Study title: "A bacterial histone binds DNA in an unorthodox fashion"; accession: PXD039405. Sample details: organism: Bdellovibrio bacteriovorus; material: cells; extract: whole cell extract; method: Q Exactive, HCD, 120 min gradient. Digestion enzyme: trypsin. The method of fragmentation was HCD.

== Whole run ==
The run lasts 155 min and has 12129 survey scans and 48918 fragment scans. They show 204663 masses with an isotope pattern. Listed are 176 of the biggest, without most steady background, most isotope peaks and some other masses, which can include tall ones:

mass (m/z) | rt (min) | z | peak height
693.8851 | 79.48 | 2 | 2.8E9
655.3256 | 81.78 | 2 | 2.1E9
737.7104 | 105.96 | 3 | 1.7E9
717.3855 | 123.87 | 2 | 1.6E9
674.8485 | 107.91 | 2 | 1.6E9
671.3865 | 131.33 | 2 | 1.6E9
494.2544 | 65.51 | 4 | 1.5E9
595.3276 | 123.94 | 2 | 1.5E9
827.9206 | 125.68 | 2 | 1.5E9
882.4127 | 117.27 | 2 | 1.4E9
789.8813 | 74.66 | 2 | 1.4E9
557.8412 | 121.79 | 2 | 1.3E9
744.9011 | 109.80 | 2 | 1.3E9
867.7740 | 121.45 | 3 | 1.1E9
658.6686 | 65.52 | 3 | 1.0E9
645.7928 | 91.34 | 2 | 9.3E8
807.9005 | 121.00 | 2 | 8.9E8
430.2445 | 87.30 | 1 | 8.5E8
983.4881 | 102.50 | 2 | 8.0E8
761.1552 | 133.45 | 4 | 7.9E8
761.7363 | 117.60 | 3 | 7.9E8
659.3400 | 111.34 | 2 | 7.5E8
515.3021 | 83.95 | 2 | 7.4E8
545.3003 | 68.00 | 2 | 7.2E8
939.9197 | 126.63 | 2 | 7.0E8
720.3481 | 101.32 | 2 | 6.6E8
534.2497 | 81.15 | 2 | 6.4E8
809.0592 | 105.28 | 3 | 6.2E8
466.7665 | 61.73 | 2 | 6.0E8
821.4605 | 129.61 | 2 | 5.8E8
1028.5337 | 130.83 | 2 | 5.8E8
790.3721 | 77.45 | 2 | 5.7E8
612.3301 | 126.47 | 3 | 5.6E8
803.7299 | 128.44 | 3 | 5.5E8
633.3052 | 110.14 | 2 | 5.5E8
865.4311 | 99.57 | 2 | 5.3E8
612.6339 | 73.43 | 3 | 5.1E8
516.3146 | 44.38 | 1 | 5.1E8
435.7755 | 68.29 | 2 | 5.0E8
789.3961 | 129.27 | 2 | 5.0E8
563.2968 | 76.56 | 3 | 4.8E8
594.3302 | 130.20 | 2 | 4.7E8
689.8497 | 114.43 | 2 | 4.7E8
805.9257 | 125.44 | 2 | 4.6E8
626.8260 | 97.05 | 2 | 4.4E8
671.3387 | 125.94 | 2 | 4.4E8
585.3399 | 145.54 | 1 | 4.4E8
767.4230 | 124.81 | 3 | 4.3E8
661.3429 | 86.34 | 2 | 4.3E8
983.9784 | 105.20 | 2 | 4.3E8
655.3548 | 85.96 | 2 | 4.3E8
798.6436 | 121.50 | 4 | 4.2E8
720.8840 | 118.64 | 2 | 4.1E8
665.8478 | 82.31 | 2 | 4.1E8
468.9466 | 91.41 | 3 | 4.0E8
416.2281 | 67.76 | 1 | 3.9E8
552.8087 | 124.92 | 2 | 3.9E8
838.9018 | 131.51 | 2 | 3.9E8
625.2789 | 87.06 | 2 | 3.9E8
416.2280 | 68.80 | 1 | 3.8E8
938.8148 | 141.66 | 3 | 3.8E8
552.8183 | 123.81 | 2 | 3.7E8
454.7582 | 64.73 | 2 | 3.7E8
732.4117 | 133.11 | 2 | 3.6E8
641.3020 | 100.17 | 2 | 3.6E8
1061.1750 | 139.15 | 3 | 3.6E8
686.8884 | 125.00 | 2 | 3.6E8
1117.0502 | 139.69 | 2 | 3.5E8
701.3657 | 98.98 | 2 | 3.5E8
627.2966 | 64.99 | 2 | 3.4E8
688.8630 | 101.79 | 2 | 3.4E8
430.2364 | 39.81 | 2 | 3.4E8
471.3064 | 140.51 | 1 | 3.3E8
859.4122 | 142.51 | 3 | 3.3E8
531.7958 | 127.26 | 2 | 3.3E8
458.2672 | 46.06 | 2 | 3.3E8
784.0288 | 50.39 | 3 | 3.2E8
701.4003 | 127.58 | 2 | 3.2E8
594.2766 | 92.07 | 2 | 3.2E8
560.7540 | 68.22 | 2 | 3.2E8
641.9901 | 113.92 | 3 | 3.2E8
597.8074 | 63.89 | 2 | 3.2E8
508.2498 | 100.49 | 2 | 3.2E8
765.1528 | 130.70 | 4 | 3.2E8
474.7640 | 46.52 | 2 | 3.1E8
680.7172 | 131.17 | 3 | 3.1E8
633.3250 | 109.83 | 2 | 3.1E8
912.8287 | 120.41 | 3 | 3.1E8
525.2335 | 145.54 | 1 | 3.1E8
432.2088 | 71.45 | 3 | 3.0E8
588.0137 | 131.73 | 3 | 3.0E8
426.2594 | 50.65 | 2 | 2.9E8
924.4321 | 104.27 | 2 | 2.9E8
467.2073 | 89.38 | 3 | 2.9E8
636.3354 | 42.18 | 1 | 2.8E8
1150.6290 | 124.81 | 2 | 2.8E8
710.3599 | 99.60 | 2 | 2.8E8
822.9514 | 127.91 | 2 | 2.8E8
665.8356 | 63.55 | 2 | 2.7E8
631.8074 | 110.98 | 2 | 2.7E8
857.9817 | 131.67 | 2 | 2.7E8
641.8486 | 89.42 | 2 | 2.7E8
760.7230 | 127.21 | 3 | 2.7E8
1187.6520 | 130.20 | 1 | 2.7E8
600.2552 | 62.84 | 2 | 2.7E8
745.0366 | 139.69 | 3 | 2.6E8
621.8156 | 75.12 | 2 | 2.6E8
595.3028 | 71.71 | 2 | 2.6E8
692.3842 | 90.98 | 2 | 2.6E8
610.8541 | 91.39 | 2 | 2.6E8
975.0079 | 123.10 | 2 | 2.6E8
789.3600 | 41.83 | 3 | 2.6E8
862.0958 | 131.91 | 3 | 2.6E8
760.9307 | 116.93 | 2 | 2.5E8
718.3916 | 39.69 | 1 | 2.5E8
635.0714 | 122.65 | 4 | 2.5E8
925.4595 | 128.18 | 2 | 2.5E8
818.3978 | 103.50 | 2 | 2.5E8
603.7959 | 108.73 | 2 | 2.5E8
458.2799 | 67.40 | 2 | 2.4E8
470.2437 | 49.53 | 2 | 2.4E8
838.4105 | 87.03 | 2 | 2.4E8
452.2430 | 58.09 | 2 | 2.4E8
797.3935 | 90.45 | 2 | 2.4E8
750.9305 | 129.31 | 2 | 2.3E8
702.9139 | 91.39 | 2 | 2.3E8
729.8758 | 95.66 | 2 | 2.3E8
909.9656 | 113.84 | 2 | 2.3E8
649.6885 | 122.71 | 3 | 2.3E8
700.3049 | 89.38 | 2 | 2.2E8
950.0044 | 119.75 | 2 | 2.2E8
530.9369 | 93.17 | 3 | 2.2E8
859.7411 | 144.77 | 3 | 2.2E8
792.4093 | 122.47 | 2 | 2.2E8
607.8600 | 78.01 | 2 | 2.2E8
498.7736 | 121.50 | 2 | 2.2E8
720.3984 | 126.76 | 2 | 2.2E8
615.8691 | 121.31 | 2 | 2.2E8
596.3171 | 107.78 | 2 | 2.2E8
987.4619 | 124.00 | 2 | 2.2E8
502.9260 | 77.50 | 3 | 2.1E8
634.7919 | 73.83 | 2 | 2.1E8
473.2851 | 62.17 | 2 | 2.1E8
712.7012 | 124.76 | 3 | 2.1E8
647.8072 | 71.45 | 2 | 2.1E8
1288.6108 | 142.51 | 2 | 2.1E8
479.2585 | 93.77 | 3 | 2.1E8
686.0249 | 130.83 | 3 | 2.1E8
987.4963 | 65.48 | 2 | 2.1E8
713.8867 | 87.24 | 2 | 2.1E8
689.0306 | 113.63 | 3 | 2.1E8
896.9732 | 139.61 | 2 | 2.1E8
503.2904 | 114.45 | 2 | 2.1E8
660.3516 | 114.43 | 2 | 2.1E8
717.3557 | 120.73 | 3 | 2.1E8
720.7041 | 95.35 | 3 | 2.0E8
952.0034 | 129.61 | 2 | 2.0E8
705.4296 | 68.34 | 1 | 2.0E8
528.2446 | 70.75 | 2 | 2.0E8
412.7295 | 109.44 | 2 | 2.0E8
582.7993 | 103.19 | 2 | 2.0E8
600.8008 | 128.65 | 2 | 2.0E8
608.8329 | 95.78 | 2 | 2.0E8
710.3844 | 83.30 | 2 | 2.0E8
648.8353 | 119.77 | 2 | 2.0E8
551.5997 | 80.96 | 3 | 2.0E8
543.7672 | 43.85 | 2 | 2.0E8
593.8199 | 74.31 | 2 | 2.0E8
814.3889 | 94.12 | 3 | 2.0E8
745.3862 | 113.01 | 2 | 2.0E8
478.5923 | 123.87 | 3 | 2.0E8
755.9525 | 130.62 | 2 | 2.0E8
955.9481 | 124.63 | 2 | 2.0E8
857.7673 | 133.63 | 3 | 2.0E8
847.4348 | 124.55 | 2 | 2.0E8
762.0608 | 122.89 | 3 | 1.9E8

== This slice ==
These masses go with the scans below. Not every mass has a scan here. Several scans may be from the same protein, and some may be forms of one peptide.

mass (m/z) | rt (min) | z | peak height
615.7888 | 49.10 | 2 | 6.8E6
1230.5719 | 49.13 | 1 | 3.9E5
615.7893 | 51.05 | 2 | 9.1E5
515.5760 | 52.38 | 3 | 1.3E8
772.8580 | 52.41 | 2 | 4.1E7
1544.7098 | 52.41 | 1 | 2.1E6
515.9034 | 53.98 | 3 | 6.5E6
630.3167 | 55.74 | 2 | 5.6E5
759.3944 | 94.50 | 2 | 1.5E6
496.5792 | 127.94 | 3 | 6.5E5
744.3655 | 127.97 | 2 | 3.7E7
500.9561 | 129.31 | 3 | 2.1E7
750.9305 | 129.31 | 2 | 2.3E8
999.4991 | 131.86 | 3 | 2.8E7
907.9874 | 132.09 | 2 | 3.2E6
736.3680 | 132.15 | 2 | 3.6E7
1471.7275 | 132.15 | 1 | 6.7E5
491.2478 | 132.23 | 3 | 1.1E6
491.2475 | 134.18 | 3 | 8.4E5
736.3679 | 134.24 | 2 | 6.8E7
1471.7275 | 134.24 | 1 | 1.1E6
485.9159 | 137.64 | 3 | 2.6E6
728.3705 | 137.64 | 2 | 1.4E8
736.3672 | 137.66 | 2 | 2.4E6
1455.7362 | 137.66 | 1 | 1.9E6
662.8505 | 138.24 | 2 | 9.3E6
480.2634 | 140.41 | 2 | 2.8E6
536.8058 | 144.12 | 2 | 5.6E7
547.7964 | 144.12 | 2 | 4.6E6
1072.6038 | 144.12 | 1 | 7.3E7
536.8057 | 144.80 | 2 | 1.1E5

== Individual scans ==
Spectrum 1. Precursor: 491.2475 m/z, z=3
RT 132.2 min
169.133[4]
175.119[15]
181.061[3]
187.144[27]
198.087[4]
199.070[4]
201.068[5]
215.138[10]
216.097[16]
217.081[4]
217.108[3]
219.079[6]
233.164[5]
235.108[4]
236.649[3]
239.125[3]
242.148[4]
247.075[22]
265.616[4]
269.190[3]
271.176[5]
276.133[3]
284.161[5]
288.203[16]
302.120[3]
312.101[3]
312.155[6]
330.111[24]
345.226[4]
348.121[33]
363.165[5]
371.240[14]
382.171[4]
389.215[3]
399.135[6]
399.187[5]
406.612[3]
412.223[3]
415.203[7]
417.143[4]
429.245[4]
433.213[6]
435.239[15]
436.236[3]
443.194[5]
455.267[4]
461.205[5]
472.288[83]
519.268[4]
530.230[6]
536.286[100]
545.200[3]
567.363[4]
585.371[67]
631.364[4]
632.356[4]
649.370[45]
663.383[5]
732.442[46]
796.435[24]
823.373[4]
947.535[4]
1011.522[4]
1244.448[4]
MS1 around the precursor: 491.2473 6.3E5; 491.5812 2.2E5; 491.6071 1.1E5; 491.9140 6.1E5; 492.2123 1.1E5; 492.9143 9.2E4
Ion assignments:
536.29 y4
472.29 y4-64
585.37 y5-64
732.44 y6-64
649.37 y5
348.12 b3
187.14 int TI-28
330.11 b3-18
796.44 y6
247.08 b2
216.10 int SQ
288.20 y2
175.12 y1
435.24 y3
371.24 y3-64
215.14 int TI
433.21 a4
530.23 b5-18
219.08 a2
271.18 y2-17
461.21 b4
443.19 b4-18
363.17 int SQF
198.09 int SQ-18
217.08 int DT
199.07 int DT-18
519.27 y4-17
947.54 y8-64
823.37 b7
631.36 y5-18
1011.52 y8
276.13 int QF
389.22 int QFL
Top hit: MDTISQFLTM(ox)IR
Confidence: confident, 99%
Could also be: n/a
From: Small ribosomal subunit protein uS8 (rpsH, Q6MJ26)

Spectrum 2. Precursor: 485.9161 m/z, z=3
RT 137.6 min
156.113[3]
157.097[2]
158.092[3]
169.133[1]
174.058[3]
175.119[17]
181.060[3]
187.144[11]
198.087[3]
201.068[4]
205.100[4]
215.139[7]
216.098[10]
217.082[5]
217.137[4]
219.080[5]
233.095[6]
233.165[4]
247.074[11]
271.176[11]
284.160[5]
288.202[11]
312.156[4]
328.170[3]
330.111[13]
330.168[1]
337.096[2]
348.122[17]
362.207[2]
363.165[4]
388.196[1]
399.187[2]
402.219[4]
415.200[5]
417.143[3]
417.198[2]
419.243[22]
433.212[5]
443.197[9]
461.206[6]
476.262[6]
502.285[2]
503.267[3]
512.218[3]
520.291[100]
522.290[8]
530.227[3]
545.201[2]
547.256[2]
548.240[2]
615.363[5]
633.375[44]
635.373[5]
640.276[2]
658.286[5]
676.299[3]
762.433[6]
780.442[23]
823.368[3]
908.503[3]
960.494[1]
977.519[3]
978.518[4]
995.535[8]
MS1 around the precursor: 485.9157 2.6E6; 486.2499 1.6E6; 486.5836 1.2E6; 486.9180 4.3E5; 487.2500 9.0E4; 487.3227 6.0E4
Compared with scan 1, this peptide measures about 15.99 Da lighter. Shared peaks include that scan's b2, b3, b4, b7, y1 and y2. Shifted by that mass: that scan's y3 to 419.24, y4 to 520.29, y5 to 633.38, y6 to 780.44, y8 to 995.54.
Ion assignments:
520.29 y4
633.38 y5
780.44 y6
419.24 y3
348.12 b3
175.12 y1
330.11 b3-18
271.18 y2-17
187.14 int TI-28
247.07 b2
288.20 y2
216.10 int SQ
443.20 b4-18
995.54 y8
215.14 int TI
233.10 int TM
461.21 b4
762.43 y6-18
219.08 a2
615.36 y5-18
658.29 b6-18
217.08 int DT
433.21 a4
205.10 int TM-28
363.17 int SQF
978.52 y8-18 iso1
312.16 int DTI-18
402.22 y3-17
977.52 y8-18
503.27 y4-17
676.30 b6
530.23 b5-18
823.37 b7
198.09 int SQ-18
158.09 y1-17
908.50 y7
548.24 b5
362.21 int FLT
417.20 int DTIS
502.29 y4-18
330.17 int DTI
Top hit: MDTISQFLTMIR
Confidence: confident, 99%
Could also be: n/a
From: Small ribosomal subunit protein uS8 (rpsH, Q6MJ26)

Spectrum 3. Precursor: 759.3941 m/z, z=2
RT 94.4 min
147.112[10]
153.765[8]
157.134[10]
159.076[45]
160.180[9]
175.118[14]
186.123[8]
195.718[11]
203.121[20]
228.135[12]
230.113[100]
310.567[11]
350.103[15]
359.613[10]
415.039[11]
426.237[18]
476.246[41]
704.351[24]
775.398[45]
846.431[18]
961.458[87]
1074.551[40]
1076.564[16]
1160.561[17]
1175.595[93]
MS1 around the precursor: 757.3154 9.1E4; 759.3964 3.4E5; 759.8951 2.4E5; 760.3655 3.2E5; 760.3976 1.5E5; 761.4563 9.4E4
Ion assignments:
230.11 b3
1175.60 y13
961.46 y11
775.40 y9
159.08 b2
476.25 y6
1074.55 y12
704.35 y8
426.24 b5-18
846.43 y10
147.11 y1
186.12 y2-18
Top hit: TGAITLDAADIGSGAGK
Confidence: confident, 99%
Could also be: n/a
From: Putative cell wall surface anchor family protein (Bd3267, Q6MIA0)

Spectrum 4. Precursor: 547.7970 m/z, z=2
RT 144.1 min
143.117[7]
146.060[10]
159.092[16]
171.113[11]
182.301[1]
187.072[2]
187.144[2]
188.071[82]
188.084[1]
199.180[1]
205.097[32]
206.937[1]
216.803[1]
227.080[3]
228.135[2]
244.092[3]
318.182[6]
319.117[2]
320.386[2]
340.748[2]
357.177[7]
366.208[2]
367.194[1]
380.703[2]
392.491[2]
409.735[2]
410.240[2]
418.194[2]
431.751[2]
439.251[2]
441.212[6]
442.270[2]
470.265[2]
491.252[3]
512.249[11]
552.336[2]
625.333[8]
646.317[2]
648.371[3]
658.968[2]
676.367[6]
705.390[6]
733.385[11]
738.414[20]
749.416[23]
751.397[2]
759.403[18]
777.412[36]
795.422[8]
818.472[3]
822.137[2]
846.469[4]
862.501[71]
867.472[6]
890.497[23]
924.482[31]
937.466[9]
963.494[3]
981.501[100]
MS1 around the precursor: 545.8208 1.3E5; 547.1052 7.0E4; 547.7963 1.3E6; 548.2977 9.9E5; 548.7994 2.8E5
Ion assignments: -
Top hit: unknown

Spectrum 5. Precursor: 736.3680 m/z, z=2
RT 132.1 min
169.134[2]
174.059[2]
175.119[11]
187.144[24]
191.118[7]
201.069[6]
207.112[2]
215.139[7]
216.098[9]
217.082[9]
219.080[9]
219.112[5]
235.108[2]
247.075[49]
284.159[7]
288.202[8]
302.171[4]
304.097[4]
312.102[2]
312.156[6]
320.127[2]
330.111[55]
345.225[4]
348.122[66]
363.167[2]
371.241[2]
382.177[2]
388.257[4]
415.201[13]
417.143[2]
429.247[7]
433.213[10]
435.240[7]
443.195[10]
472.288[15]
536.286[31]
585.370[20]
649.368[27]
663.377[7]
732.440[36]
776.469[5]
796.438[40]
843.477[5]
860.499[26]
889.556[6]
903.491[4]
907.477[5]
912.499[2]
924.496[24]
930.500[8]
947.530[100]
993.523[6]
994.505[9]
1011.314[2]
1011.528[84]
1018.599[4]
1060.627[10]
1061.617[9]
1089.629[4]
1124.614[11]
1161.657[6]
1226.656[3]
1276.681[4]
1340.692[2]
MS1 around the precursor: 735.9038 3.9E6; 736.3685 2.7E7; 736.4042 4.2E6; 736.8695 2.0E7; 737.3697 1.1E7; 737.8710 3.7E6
Same neutral mass as scan 1, at another charge and at about the same time. Shared peaks include scan 1's b3, y1, y2, y3, y4, y5, y6 and y8.
Ion assignments:
947.53 y8-64
1011.53 y8
348.12 b3
330.11 b3-18
247.08 b2
796.44 y6
732.44 y6-64
536.29 y4
649.37 y5
860.50 y7-64
924.50 y7
187.14 int TI-28
585.37 y5-64
472.29 y4-64
1124.61 y9
175.12 y1
443.20 b4-18
219.08 a2
994.51 y8-17
216.10 int SQ
217.08 int DT
288.20 y2
284.16 int TIS-18
215.14 int TI
435.24 y3
993.52 y8-18
1161.66 y10-64
907.48 y7-17
1276.68 y11-64
302.17 int TIS
371.24 y3-64
363.17 int SQF
1340.69 y11
320.13 a3
Top hit: MDTISQFLTM(ox)IR
Confidence: confident, 99%
Could also be: n/a
From: Small ribosomal subunit protein uS8 (rpsH, Q6MJ26)

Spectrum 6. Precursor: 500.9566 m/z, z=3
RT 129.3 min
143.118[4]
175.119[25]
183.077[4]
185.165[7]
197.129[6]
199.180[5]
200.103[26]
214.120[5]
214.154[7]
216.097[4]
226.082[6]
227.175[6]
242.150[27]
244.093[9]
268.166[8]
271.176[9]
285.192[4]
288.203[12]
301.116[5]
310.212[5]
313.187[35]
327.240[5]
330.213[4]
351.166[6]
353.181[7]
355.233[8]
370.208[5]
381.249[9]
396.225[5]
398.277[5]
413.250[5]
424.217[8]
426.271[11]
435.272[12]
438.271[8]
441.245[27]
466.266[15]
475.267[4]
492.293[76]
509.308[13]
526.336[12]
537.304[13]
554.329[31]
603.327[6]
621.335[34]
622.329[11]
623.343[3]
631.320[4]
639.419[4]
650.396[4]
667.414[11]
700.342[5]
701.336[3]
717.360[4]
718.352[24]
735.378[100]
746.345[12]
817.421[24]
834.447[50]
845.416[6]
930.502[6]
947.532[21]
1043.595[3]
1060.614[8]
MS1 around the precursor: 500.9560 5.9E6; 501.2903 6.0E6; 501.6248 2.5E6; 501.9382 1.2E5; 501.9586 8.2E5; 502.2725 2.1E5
Ion assignments:
735.38 y6
492.29 y4
834.45 y7
313.19 b4
621.34 y5
554.33 b6
441.25 b5
242.15 b3
200.10 int AQ
175.12 y1
718.35 y6-17
817.42 y7-17
947.53 y8
537.30 b6-17
435.27 y3
288.20 y2
526.34 a6
667.41 b7
426.27 int IAQI
244.09 int NE
271.18 y2-17
424.22 b5-17
1060.61 y9
355.23 int QIL
214.15 a3
603.33 y5-18
930.50 y8-17
227.18 int IL
226.08 int NE-18
199.18 int IL-28
413.25 a5
370.21 int GIAQ
214.12 int VN
301.12 int NEG
639.42 a7
285.19 a4
475.27 y4-17
216.10 int NE-28
1043.60 y9-17
Top hit: AGIAQILVNEGFIR
Confidence: confident, 99%
Could also be: n/a
From: Small ribosomal subunit protein uS8 (rpsH, Q6MJ26)

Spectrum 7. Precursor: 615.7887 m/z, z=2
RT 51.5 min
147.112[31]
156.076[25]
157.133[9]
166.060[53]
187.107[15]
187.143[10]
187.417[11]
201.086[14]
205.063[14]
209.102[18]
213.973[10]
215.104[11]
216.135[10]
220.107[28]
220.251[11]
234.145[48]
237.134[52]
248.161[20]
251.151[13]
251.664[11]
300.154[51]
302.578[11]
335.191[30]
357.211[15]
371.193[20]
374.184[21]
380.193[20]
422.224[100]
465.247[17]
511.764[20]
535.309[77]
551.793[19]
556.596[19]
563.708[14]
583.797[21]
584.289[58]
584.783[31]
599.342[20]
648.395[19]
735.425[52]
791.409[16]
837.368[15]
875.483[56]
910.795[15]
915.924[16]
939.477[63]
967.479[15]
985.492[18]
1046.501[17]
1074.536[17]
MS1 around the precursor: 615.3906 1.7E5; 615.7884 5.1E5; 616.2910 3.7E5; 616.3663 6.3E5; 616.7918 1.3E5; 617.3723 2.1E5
Ion assignments:
422.22 y4
535.31 y5
939.48 y9
875.48 y9-64
735.43 y7
234.15 y2
147.11 y1
335.19 y3
648.40 y6
216.14 y2-18
Top hit: SGM(ox)GM(ox)SIISTSK
Confidence: confident, 99%
Could also be: n/a
From: Small ribosomal subunit protein uS8 (rpsH, Q6MJ26)

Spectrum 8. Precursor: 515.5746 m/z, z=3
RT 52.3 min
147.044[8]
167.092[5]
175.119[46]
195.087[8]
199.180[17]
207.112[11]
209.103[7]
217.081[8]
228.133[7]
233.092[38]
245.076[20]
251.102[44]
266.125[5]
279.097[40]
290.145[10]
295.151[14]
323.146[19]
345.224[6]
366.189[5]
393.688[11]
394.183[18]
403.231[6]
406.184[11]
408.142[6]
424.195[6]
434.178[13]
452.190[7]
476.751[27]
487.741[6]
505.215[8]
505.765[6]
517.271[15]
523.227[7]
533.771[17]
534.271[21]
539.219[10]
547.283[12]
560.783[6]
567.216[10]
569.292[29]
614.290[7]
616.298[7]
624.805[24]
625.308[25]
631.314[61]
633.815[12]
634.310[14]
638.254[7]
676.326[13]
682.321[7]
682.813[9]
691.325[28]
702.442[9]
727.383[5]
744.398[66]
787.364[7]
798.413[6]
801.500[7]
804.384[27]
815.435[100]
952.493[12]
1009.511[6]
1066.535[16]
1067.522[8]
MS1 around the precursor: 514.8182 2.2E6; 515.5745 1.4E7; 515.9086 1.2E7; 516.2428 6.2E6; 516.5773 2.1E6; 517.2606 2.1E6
Ion assignments:
815.44 y7
744.40 y6
631.31 y5
175.12 y1
251.10 a2
279.10 b2
569.29 y11^2+
691.33 y13^2+
476.75 y8^2+
625.31 y12-18^2+ iso1
624.81 y12-18^2+
534.27 y10^2+ iso1
245.08 int DE
323.15 int AGGH
533.77 y10^2+
1066.54 y10
517.27 y4
952.49 y8
633.82 y12^2+
290.15 y2
682.81 y13-17^2+
195.09 int GH
217.08 int DE-28
682.32 y13-18^2+
614.29 y5-17
228.13 int IN
209.10 int HA
1009.51 y9
560.78 y11-17^2+
408.14 b3
403.23 y3
798.41 y7-17
167.09 int GH-28
266.13 int GHA
Top hit: YDEAGGHAINNIDR
Confidence: confident, 99%
Could also be: n/a
From: Small ribosomal subunit protein uS8 (rpsH, Q6MJ26)
Probably co-isolated: LIQESDAVR [z=2] - y3 345.22, y5 547.28, y6 676.33, y7 804.38

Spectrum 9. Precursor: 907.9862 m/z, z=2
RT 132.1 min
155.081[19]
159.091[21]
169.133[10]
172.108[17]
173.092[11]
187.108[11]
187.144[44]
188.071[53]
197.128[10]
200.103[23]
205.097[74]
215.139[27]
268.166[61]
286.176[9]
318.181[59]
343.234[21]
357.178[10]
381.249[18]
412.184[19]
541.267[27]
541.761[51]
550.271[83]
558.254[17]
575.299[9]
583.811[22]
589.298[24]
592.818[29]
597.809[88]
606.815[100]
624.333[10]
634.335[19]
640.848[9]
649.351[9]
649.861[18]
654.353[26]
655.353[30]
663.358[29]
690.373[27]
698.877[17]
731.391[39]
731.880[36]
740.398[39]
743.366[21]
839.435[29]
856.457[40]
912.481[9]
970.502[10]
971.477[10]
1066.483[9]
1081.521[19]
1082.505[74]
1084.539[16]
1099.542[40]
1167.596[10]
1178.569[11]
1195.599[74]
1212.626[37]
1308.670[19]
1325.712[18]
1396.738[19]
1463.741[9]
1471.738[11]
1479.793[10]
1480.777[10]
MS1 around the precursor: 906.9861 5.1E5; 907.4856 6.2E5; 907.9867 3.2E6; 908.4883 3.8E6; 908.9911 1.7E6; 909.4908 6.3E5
Ion assignments:
606.82 b11^2+
597.81 b11-18^2+
550.27 b10^2+
1082.51 b10-17
205.10 y1
1195.60 b11-17
268.17 int LAT-18
318.18 y2
541.76 b10-17^2+
187.14 int TL-28
1099.54 b10
856.46 b7
740.40 b14-18^2+
1212.63 b11
839.44 b7-17
663.36 b12^2+
690.37 b13-17^2+
215.14 int TL
541.27 b10-18^2+
654.35 b12-18^2+
200.10 b2
159.09 immonium W
743.37 b6
1081.52 b10-18
412.18 b4-18
1308.67 b12-17
155.08 int AT-18
1396.74 b13
1325.71 b12
698.88 b13^2+
172.11 a2
558.25 b5
173.09 int AT
357.18 int LGGE
970.50 b9
1479.79 b14-18
197.13 int TL-18
1480.78 b14-17
286.18 int LAT
Top hit: QATEQK(cam)LGGELLATLW
Confidence: fairly confident, 90%
Could also be: n/a
From: Small ribosomal subunit protein uS8 (rpsH, Q6MJ26)

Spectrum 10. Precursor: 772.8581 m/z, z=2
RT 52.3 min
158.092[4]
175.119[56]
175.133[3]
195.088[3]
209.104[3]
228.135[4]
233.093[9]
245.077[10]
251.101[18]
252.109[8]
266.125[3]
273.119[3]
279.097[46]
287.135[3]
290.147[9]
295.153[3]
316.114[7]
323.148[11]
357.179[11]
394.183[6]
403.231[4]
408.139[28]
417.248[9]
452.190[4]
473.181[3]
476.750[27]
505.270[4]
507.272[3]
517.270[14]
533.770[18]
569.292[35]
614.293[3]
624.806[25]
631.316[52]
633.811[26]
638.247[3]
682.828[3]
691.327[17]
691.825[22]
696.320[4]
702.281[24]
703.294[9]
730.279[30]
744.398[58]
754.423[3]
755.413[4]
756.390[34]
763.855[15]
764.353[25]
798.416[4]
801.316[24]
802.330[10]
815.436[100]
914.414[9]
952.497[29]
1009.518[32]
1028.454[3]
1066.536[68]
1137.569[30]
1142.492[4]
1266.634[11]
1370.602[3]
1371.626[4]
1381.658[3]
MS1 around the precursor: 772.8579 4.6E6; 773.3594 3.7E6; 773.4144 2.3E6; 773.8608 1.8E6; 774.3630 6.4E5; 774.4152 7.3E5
Same neutral mass as scan 8, at another charge and at about the same time. The peaks in common include that scan's y8, y8^2+, y9, y10, y10^2+, y11^2+, y12^2+ and y13^2+.
Ion assignments:
815.44 y7
1066.54 y10
744.40 y6
175.12 y1
631.32 y5
279.10 b2
569.29 y11^2+
1009.52 y9
1137.57 y11
730.28 b7
952.50 y8
408.14 b3
476.75 y8^2+
633.81 y12^2+
764.35 parent-17^2+
624.81 y12-18^2+
702.28 a7
801.32 b8
691.83 y13^2+ iso1
533.77 y10^2+
251.10 a2
691.33 y13^2+
763.86 parent-18^2+
517.27 y4
1266.63 y12
323.15 int AGGH
245.08 int DE
290.15 y2
914.41 b9
252.11 int GGH
316.11 int DEA
228.14 int IN
403.23 y3
505.27 y9^2+
1142.49 b11
158.09 y1-17
798.42 y7-17
614.29 y5-17
266.13 int GHA
273.12 y2-17
209.10 int HA
1370.60 b13
1028.45 b10
1381.66 y13
195.09 int GH
Top hit: YDEAGGHAINNIDR
Confidence: confident, 99%
Could also be: n/a
From: Small ribosomal subunit protein uS8 (rpsH, Q6MJ26)

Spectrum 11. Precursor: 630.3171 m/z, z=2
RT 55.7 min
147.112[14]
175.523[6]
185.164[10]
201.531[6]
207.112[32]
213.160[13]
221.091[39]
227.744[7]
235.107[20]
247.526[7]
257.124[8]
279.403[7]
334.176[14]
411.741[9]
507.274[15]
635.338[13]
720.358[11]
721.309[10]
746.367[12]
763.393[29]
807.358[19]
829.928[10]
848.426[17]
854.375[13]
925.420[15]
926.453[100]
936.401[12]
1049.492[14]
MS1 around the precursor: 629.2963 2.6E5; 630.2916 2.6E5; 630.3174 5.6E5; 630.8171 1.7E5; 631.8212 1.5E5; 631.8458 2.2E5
Ion assignments:
926.45 y8
221.09 b2
763.39 y7
507.27 y5
147.11 y1
334.18 b3
635.34 y6
746.37 y7-17
257.12 int QQ
Top hit: YGIYQQSTTAK
Confidence: confident, 99%
Could also be: n/a
From: Putative cell wall surface anchor family protein (Bd3267, Q6MIA0)

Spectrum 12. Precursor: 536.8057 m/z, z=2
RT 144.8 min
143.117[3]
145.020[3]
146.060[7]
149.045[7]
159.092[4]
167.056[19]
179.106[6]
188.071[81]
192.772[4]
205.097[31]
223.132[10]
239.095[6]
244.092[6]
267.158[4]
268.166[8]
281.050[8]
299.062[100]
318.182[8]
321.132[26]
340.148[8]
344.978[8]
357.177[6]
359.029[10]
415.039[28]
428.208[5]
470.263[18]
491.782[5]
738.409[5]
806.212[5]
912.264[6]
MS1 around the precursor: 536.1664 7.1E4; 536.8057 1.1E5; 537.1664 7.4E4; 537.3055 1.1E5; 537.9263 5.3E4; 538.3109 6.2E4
Compared with scan 9, this peptide measures about 742.36 Da lighter. Shared peaks include scan 9's y1 and y2. Shifted by that mass: scan 9's b10 to 357.18 (b4 here), b11 to 470.26 (b5 here).
Ion assignments:
205.10 y1
470.26 b5
318.18 y2
357.18 b4
159.09 immonium W
143.12 a2
Top hit: LGGELLATLW
Confidence: fairly confident, 90%
Could also be: n/a
From: Small ribosomal subunit protein uS8 (rpsH, Q6MJ26)

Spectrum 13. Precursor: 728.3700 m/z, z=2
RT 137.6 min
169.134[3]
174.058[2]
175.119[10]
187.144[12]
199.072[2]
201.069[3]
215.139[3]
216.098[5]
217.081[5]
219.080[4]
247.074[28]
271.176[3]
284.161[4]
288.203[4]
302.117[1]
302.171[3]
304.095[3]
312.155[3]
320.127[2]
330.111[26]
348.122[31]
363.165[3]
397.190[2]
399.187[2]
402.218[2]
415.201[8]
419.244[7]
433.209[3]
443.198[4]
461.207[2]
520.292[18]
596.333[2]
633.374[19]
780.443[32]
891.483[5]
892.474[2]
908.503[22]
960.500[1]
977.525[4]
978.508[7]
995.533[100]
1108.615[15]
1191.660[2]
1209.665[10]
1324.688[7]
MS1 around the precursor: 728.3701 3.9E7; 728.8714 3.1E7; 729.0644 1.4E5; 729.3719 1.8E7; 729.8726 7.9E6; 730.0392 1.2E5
The same neutral mass as scan 2, at another charge and at about the same time. The peaks in common include scan 2's y1, y2, y3, y4, y5, y6, y7 and y8.
Ion assignments:
995.53 y8
780.44 y6
348.12 b3
247.07 b2
330.11 b3-18
908.50 y7
633.37 y5
520.29 y4
1108.62 y9
187.14 int TI-28
175.12 y1
1209.67 y10
419.24 y3
1324.69 y11
978.51 y8-17
217.08 int DT
891.48 y7-17
216.10 int SQ
219.08 a2
288.20 y2
443.20 b4-18
977.53 y8-18
284.16 int TIS-18
215.14 int TI
363.17 int SQF
271.18 y2-17
433.21 a4
302.17 int TIS
320.13 a3
596.33 y10-18^2+
1191.66 y10-18
461.21 b4
402.22 y3-17
199.07 int DT-18
Top hit: MDTISQFLTMIR
Confidence: confident, 99%
Could also be: n/a
From: Small ribosomal subunit protein uS8 (rpsH, Q6MJ26)

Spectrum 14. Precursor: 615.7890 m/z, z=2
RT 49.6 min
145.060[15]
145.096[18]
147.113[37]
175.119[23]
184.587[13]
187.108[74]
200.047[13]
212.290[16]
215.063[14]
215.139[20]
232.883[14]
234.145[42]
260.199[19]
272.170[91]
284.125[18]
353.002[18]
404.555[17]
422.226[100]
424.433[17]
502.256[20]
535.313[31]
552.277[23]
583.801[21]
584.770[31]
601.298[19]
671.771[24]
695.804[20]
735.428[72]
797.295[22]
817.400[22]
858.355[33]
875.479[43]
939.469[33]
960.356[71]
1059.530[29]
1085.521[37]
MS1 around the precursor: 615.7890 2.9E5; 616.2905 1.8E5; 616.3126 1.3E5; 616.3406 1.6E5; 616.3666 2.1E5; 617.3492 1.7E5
The same precursor as scan 7, but 2 min earlier. Recurring here: scan 7's y1, y2, y4, y5, y7 and y9.
Ion assignments:
422.23 y4
735.43 y7
875.48 y9-64
234.15 y2
147.11 y1
939.47 y9
535.31 y5
145.06 b2
Top hit: SGM(ox)GM(ox)SIISTSK
Confidence: confident, 99%
Could also be: n/a
From: Small ribosomal subunit protein uS8 (rpsH, Q6MJ26)

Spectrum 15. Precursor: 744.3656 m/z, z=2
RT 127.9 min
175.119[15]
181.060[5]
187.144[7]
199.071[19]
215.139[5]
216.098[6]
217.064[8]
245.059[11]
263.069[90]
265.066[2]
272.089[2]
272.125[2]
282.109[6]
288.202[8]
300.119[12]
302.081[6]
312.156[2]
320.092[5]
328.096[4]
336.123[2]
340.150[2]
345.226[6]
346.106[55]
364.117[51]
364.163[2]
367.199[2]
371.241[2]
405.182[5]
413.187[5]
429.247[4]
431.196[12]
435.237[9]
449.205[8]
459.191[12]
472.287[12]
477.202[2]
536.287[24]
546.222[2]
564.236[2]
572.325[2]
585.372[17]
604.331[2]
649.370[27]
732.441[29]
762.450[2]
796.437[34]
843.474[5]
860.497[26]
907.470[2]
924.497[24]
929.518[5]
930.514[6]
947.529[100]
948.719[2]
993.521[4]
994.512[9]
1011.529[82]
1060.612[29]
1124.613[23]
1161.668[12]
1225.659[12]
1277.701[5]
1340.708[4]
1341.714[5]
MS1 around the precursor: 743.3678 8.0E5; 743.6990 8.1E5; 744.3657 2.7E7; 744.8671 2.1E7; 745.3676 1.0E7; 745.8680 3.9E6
Against scan 5, the neutral mass is about 16.00 Da heavier. Recurring here: scan 5's y2, y3, y4, y5, y6, y7, y8 and y9. Shifted by that mass: that scan's b2 to 263.07, b3 to 364.12.
Ion assignments:
947.53 y8-64
263.07 b2
1011.53 y8
346.11 b3-18
364.12 b3
796.44 y6
732.44 y6-64
1060.61 y9-64
649.37 y5
860.50 y7-64
924.50 y7
536.29 y4
1124.61 y9
199.07 b2-64
585.37 y5-64
175.12 y1
300.12 b3-64
1161.67 y10-64
1225.66 y10
472.29 y4-64
459.19 b4-18
245.06 b2-18
435.24 y3
994.51 y8-17
288.20 y2
449.21 a4
187.14 int TI-28
216.10 int SQ
215.14 int TI
993.52 y8-18
604.33 y10-18^2+
371.24 y3-64
336.12 a3
477.20 b4
564.24 b5
907.47 y7-17
546.22 b5-18
Top hit: M(ox)DTISQFLTM(ox)IR
Confidence: confident, 99%
Could also be: n/a
From: Small ribosomal subunit protein uS8 (rpsH, Q6MJ26)

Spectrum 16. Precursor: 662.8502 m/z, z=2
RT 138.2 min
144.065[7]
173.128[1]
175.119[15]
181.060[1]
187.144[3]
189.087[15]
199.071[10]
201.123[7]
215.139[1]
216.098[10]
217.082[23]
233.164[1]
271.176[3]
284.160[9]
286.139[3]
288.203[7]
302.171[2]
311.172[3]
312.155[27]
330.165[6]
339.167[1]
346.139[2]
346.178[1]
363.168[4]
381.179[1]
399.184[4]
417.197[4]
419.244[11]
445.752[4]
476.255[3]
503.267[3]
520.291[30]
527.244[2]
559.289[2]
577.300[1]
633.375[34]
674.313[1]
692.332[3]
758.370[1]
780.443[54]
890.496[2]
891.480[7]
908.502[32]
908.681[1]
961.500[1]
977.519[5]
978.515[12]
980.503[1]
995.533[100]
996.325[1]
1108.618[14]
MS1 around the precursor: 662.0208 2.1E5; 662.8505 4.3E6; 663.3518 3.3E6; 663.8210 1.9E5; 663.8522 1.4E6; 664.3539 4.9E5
Compared with scan 13, the neutral mass is about 131.04 Da lighter. The peaks in common include scan 13's y2, y3, y4, y5, y6, y7, y8 and y9. Moved by the same mass: that scan's b3 to 217.08 (b2 here), b4 to 330.17 (b3 here).
Ion assignments:
995.53 y8
780.44 y6
633.38 y5
908.50 y7
520.29 y4
312.16 b3-18
217.08 b2
175.12 y1
189.09 a2
1108.62 y9
978.52 y8-17
419.24 y3
199.07 b2-18
216.10 int SQ
891.48 y7-17
201.12 int IS
288.20 y2
330.17 b3
977.52 y8-18
399.18 b4-18
445.75 y7-18^2+
417.20 b4
363.17 int SQF
271.18 y2-17
187.14 int TI-28
503.27 y4-17
527.24 b5-18
302.17 a3
890.50 y7-18
215.14 int TI
173.13 int IS-28
674.31 b6-18
346.18 int LTM
Top hit: DTISQFLTMIR
Confidence: confident, 99%
Could also be: n/a
From: Small ribosomal subunit protein uS8 (rpsH, Q6MJ26)

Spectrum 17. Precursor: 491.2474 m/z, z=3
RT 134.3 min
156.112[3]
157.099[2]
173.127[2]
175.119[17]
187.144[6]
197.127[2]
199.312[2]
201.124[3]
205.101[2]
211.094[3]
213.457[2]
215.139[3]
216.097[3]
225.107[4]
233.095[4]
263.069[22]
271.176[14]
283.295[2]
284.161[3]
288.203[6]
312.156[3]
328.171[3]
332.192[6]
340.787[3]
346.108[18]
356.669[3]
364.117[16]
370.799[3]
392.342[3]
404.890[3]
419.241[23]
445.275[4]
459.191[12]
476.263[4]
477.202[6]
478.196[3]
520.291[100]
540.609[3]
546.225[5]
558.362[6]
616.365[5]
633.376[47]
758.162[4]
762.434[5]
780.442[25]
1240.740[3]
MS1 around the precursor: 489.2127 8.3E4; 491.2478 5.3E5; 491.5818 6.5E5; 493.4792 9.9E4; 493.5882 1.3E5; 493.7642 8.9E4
Compared with scan 15, this peptide measures about 16.00 Da lighter. Recurring here: scan 15's b2, b3, b4, y1 and y2. Shifted by that mass: scan 15's y3 to 419.24, y4 to 520.29, y5 to 633.38, y6 to 780.44.
Ion assignments:
520.29 y4
633.38 y5
780.44 y6
419.24 y3
263.07 b2
346.11 b3-18
175.12 y1
364.12 b3
271.18 y2-17
459.19 b4-18
477.20 b4
187.14 int TI-28
288.20 y2
762.43 y6-18
546.23 b5-18
233.10 int TM
215.14 int TI
216.10 int SQ
201.12 int IS
205.10 int TM-28
197.13 int TI-18
173.13 int IS-28
Top hit: M(ox)DTISQFLTMIR
Confidence: confident, 99%
Could also be: n/a
From: Small ribosomal subunit protein uS8 (rpsH, Q6MJ26)

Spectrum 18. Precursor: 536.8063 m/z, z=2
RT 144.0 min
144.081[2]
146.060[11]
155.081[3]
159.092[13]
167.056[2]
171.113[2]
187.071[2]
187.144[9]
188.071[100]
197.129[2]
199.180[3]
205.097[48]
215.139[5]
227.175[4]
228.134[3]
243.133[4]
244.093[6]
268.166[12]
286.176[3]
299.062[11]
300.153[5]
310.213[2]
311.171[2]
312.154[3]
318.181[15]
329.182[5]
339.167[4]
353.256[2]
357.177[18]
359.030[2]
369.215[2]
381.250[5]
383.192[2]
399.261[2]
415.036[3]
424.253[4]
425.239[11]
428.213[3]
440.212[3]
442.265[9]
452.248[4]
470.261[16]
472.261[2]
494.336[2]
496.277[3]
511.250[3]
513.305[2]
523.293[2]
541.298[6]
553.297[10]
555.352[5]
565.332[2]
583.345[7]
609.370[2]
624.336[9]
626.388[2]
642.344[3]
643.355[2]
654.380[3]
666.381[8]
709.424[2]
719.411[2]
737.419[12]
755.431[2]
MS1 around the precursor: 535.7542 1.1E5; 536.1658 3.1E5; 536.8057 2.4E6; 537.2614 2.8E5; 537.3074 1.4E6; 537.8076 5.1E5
The same precursor as scan 12. Recurring here: that scan's b4, b5, y1 and y2.
Ion assignments:
205.10 y1
357.18 b4
470.26 b5
318.18 y2
159.09 immonium W
737.42 b8-18
268.17 int LAT-18
442.27 a5
583.35 b6
244.09 int GGE
555.35 a6
329.18 a4
300.15 int GEL
452.25 b5-18
339.17 b4-18
286.18 int LAT
654.38 b7
228.13 b3
565.33 b6-18
755.43 b8
171.11 b2
472.26 y4-18
399.26 int LLAT
626.39 a7
Top hit: LGGELLATLW
Confidence: confident, 98%
Could also be: n/a
From: Small ribosomal subunit protein uS8 (rpsH, Q6MJ26)

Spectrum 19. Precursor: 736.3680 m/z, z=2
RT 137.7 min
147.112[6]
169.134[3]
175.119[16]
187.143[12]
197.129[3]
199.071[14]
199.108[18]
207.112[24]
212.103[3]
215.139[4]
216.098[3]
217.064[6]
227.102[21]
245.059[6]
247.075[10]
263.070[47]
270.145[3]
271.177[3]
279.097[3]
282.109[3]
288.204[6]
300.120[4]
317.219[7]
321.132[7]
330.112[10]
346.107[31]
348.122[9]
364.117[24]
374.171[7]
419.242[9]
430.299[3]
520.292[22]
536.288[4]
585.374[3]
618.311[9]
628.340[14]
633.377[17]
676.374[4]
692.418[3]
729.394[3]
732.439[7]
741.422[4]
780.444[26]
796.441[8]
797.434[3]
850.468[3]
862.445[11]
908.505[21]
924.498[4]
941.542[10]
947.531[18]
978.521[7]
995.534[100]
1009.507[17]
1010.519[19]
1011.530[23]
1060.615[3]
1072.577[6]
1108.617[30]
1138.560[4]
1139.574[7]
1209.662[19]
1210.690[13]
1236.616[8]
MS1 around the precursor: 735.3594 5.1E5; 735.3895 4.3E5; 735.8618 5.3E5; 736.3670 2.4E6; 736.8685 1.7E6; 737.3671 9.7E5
Same neutral mass as scan 17, in a different charge state, but 3 min later. Recurring here: scan 17's b2, b3, y1, y2, y3, y4, y5 and y6.
Ion assignments:
995.53 y8
263.07 b2
346.11 b3-18
1108.62 y9
780.44 y6
364.12 b3
520.29 y4
908.51 y7
1209.66 y10
633.38 y5
175.12 y1
199.07 b2-64
187.14 int TI-28
419.24 y3
245.06 b2-18
288.20 y2
215.14 int TI
300.12 b3-64
216.10 int SQ
197.13 int TI-18
271.18 y2-17
Top hit: M(ox)DTISQFLTMIR
Confidence: confident, 99%
Could also be: n/a
From: Small ribosomal subunit protein uS8 (rpsH, Q6MJ26)

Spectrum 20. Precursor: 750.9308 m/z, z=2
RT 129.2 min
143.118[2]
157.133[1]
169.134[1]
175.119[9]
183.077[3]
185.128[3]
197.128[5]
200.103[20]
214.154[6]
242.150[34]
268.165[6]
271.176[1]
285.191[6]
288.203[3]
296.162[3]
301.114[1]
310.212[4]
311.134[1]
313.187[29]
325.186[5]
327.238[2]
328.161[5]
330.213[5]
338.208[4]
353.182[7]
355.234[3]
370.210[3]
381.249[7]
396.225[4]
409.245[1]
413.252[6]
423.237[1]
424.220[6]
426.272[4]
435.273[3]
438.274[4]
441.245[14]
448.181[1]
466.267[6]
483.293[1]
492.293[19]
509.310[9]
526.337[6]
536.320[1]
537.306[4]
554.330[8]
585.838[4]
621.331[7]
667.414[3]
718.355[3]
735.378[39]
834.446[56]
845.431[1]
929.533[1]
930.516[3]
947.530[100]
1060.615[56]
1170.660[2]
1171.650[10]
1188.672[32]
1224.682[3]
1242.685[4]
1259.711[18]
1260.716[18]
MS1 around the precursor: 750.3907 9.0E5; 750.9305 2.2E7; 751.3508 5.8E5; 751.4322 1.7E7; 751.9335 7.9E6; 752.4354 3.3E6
Same neutral mass as scan 6, in a different charge state and at about the same time. Recurring here: scan 6's y2, y3, y4, y5, y6, y7, y8 and y9.
Ion assignments:
947.53 y8
834.45 y7
1060.62 y9
735.38 y6
242.15 b3
1188.67 y10
313.19 b4
200.10 int AQ
492.29 y4
1260.72 y11 iso1
1259.71 y11
441.25 b5
1171.65 y10-17
175.12 y1
554.33 b6
621.33 y5
424.22 b5-17
526.34 a6
214.15 a3
285.19 a4
413.25 a5
426.27 int IAQI
585.84 y10-18^2+
537.31 b6-17
1242.69 y11-17
355.23 int QIL
718.36 y6-17
667.41 b7
185.13 int IA
370.21 int GIAQ
288.20 y2
435.27 y3
1170.66 y10-18
157.13 int IA-28
301.11 int NEG
448.18 int NEGF
271.18 y2-17
423.24 b5-18
536.32 b6-18
Top hit: AGIAQILVNEGFIR
Confidence: confident, 99%
Could also be: n/a
From: Small ribosomal subunit protein uS8 (rpsH, Q6MJ26)

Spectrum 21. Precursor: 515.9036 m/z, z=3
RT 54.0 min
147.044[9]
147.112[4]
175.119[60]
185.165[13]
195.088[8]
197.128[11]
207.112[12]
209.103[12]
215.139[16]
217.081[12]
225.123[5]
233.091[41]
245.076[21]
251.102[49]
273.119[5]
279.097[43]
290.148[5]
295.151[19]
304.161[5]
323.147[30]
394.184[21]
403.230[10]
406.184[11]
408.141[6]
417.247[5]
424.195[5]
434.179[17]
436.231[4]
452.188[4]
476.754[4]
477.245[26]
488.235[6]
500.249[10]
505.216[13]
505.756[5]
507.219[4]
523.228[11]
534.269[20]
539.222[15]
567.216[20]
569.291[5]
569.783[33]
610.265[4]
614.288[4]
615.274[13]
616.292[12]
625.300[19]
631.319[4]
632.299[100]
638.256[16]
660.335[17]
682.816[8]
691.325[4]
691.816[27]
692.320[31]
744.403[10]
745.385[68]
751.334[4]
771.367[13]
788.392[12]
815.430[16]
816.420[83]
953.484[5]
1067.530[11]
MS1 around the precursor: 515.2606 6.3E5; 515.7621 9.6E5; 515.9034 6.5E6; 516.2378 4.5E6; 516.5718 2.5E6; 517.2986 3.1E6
Against scan 8, this peptide measures about 0.99 Da heavier. Recurring here: that scan's b2, b3, y1, y2 and y3. Shifted by that mass, divided by the ion's charge: scan 8's y5 to 632.30, y6 to 745.39, y7 to 816.42, y8 to 953.48, y8^2+ to 477.25.
Ion assignments:
632.30 y5
816.42 y7
745.39 y6
175.12 y1
251.10 a2
279.10 b2
569.78 y11^2+
692.32 y13^2+ iso1
323.15 int AGGH
691.82 y13^2+
477.25 y8^2+
245.08 int DE
534.27 y10^2+
625.30 y12-18^2+
615.27 y5-17
209.10 int HA
217.08 int DE-28
1067.53 y10
403.23 y3
500.25 y4-17
195.09 int GH
682.82 y13-18^2+
408.14 b3
505.76 y9^2+
273.12 y2-17
953.48 y8
290.15 y2
614.29 y5-18
Top hit: YDEAGGHAIN(deam)NIDR
Confidence: tentative, 50%
Could also be: YDEAGGHAINN(deam)IDR (tentative, 50%)
Positional isomers that this scan does not fully resolve.
From: Small ribosomal subunit protein uS8 (rpsH, Q6MJ26)

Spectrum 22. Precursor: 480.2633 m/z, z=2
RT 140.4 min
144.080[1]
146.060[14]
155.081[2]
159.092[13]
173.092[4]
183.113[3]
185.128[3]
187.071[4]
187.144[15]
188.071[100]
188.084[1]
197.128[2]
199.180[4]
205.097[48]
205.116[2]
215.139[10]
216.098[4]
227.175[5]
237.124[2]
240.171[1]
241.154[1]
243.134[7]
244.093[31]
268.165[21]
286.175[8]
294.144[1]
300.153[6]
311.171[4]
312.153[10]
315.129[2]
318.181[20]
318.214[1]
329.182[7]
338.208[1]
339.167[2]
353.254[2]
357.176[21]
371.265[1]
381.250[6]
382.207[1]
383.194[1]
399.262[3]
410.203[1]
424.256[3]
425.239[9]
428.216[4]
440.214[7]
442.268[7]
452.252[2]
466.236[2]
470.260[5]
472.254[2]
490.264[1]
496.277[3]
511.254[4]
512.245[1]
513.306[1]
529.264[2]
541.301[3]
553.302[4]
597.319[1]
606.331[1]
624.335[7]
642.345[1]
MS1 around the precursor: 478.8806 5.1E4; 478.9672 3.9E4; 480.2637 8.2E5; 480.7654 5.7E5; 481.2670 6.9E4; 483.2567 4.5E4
Against scan 12, the neutral mass is about 113.08 Da lighter. Shared peaks include scan 12's y1 and y2. Moved by the same mass: scan 12's b4 to 244.09 (b3 here), b5 to 357.18 (b4 here).
Ion assignments:
205.10 y1
244.09 b3
357.18 b4
268.17 int LAT-18
318.18 y2
159.09 immonium W
286.18 int LAT
329.18 a4
442.27 a5
624.34 b7-18
300.15 int GEL
470.26 b5
216.10 a3
399.26 int LLAT
541.30 b6
472.25 y4-18
339.17 b4-18
452.25 b5-18
490.26 y4
513.31 a6
642.35 b7
Top hit: GGELLATLW
Confidence: leaning, 65%
Could also be: GGELLATIW (doubtful, 30%)
Mass alone cannot separate the I and L versions.
From: Small ribosomal subunit protein uS8 (rpsH, Q6MJ26)

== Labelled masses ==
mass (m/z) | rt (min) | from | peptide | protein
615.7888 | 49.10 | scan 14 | SGM(ox)GM(ox)SIISTSK | rpsH
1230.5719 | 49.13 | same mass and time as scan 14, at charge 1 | SGM(ox)GM(ox)SIISTSK | rpsH
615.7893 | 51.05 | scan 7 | SGM(ox)GM(ox)SIISTSK | rpsH
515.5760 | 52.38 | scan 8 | YDEAGGHAINNIDR | rpsH
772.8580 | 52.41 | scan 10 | YDEAGGHAINNIDR | rpsH
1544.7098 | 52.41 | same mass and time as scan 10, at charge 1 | YDEAGGHAINNIDR | rpsH
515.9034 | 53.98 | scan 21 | YDEAGGHAIN(deam)NIDR (site uncertain) | rpsH
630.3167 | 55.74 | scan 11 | YGIYQQSTTAK | Putative cell wall surface anchor family protein (Q6MIA0)
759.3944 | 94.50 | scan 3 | TGAITLDAADIGSGAGK | Putative cell wall surface anchor family protein (Q6MIA0)
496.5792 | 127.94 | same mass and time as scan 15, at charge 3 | M(ox)DTISQFLTM(ox)IR | rpsH
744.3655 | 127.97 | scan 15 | M(ox)DTISQFLTM(ox)IR | rpsH
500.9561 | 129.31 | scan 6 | AGIAQILVNEGFIR | rpsH
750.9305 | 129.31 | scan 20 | AGIAQILVNEGFIR | rpsH
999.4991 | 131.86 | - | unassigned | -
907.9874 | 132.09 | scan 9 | QATEQK(cam)LGGELLATLW | rpsH
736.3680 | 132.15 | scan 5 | MDTISQFLTM(ox)IR | rpsH
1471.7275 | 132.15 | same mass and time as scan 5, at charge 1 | MDTISQFLTM(ox)IR | rpsH
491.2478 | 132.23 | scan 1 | MDTISQFLTM(ox)IR | rpsH
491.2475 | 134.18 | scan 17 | M(ox)DTISQFLTMIR | rpsH
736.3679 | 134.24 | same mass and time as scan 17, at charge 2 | M(ox)DTISQFLTMIR | rpsH
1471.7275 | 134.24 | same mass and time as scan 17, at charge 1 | M(ox)DTISQFLTMIR | rpsH
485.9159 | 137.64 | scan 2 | MDTISQFLTMIR | rpsH
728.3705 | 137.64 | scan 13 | MDTISQFLTMIR | rpsH
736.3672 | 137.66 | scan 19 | M(ox)DTISQFLTMIR | rpsH
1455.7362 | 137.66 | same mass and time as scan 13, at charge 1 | MDTISQFLTMIR | rpsH
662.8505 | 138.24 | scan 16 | DTISQFLTMIR | rpsH
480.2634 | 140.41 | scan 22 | GGELLATLW (I or L uncertain) | rpsH
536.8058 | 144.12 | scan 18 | LGGELLATLW | rpsH
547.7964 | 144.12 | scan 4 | unassigned | -
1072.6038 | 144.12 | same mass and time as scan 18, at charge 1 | LGGELLATLW | rpsH
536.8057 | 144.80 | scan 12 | LGGELLATLW | rpsH

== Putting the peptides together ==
- Scans 1, 2, 5, 6, 7, 8, 9, 10, 12, 13, 14, 15, 16, 17, 18, 19, 20, 21 and 22: 8 peptides of Small ribosomal subunit protein uS8 (rpsH, Q6MJ26). These scans cover residues 1-12, 31-44, 63-76, 96-107 and 114-129 of its 129 residues.
- Scans 3 and 11: 2 peptides of Putative cell wall surface anchor family protein (Bd3267, Q6MIA0). These scans cover residues 469-485 and 1185-1195 of its 1507 residues.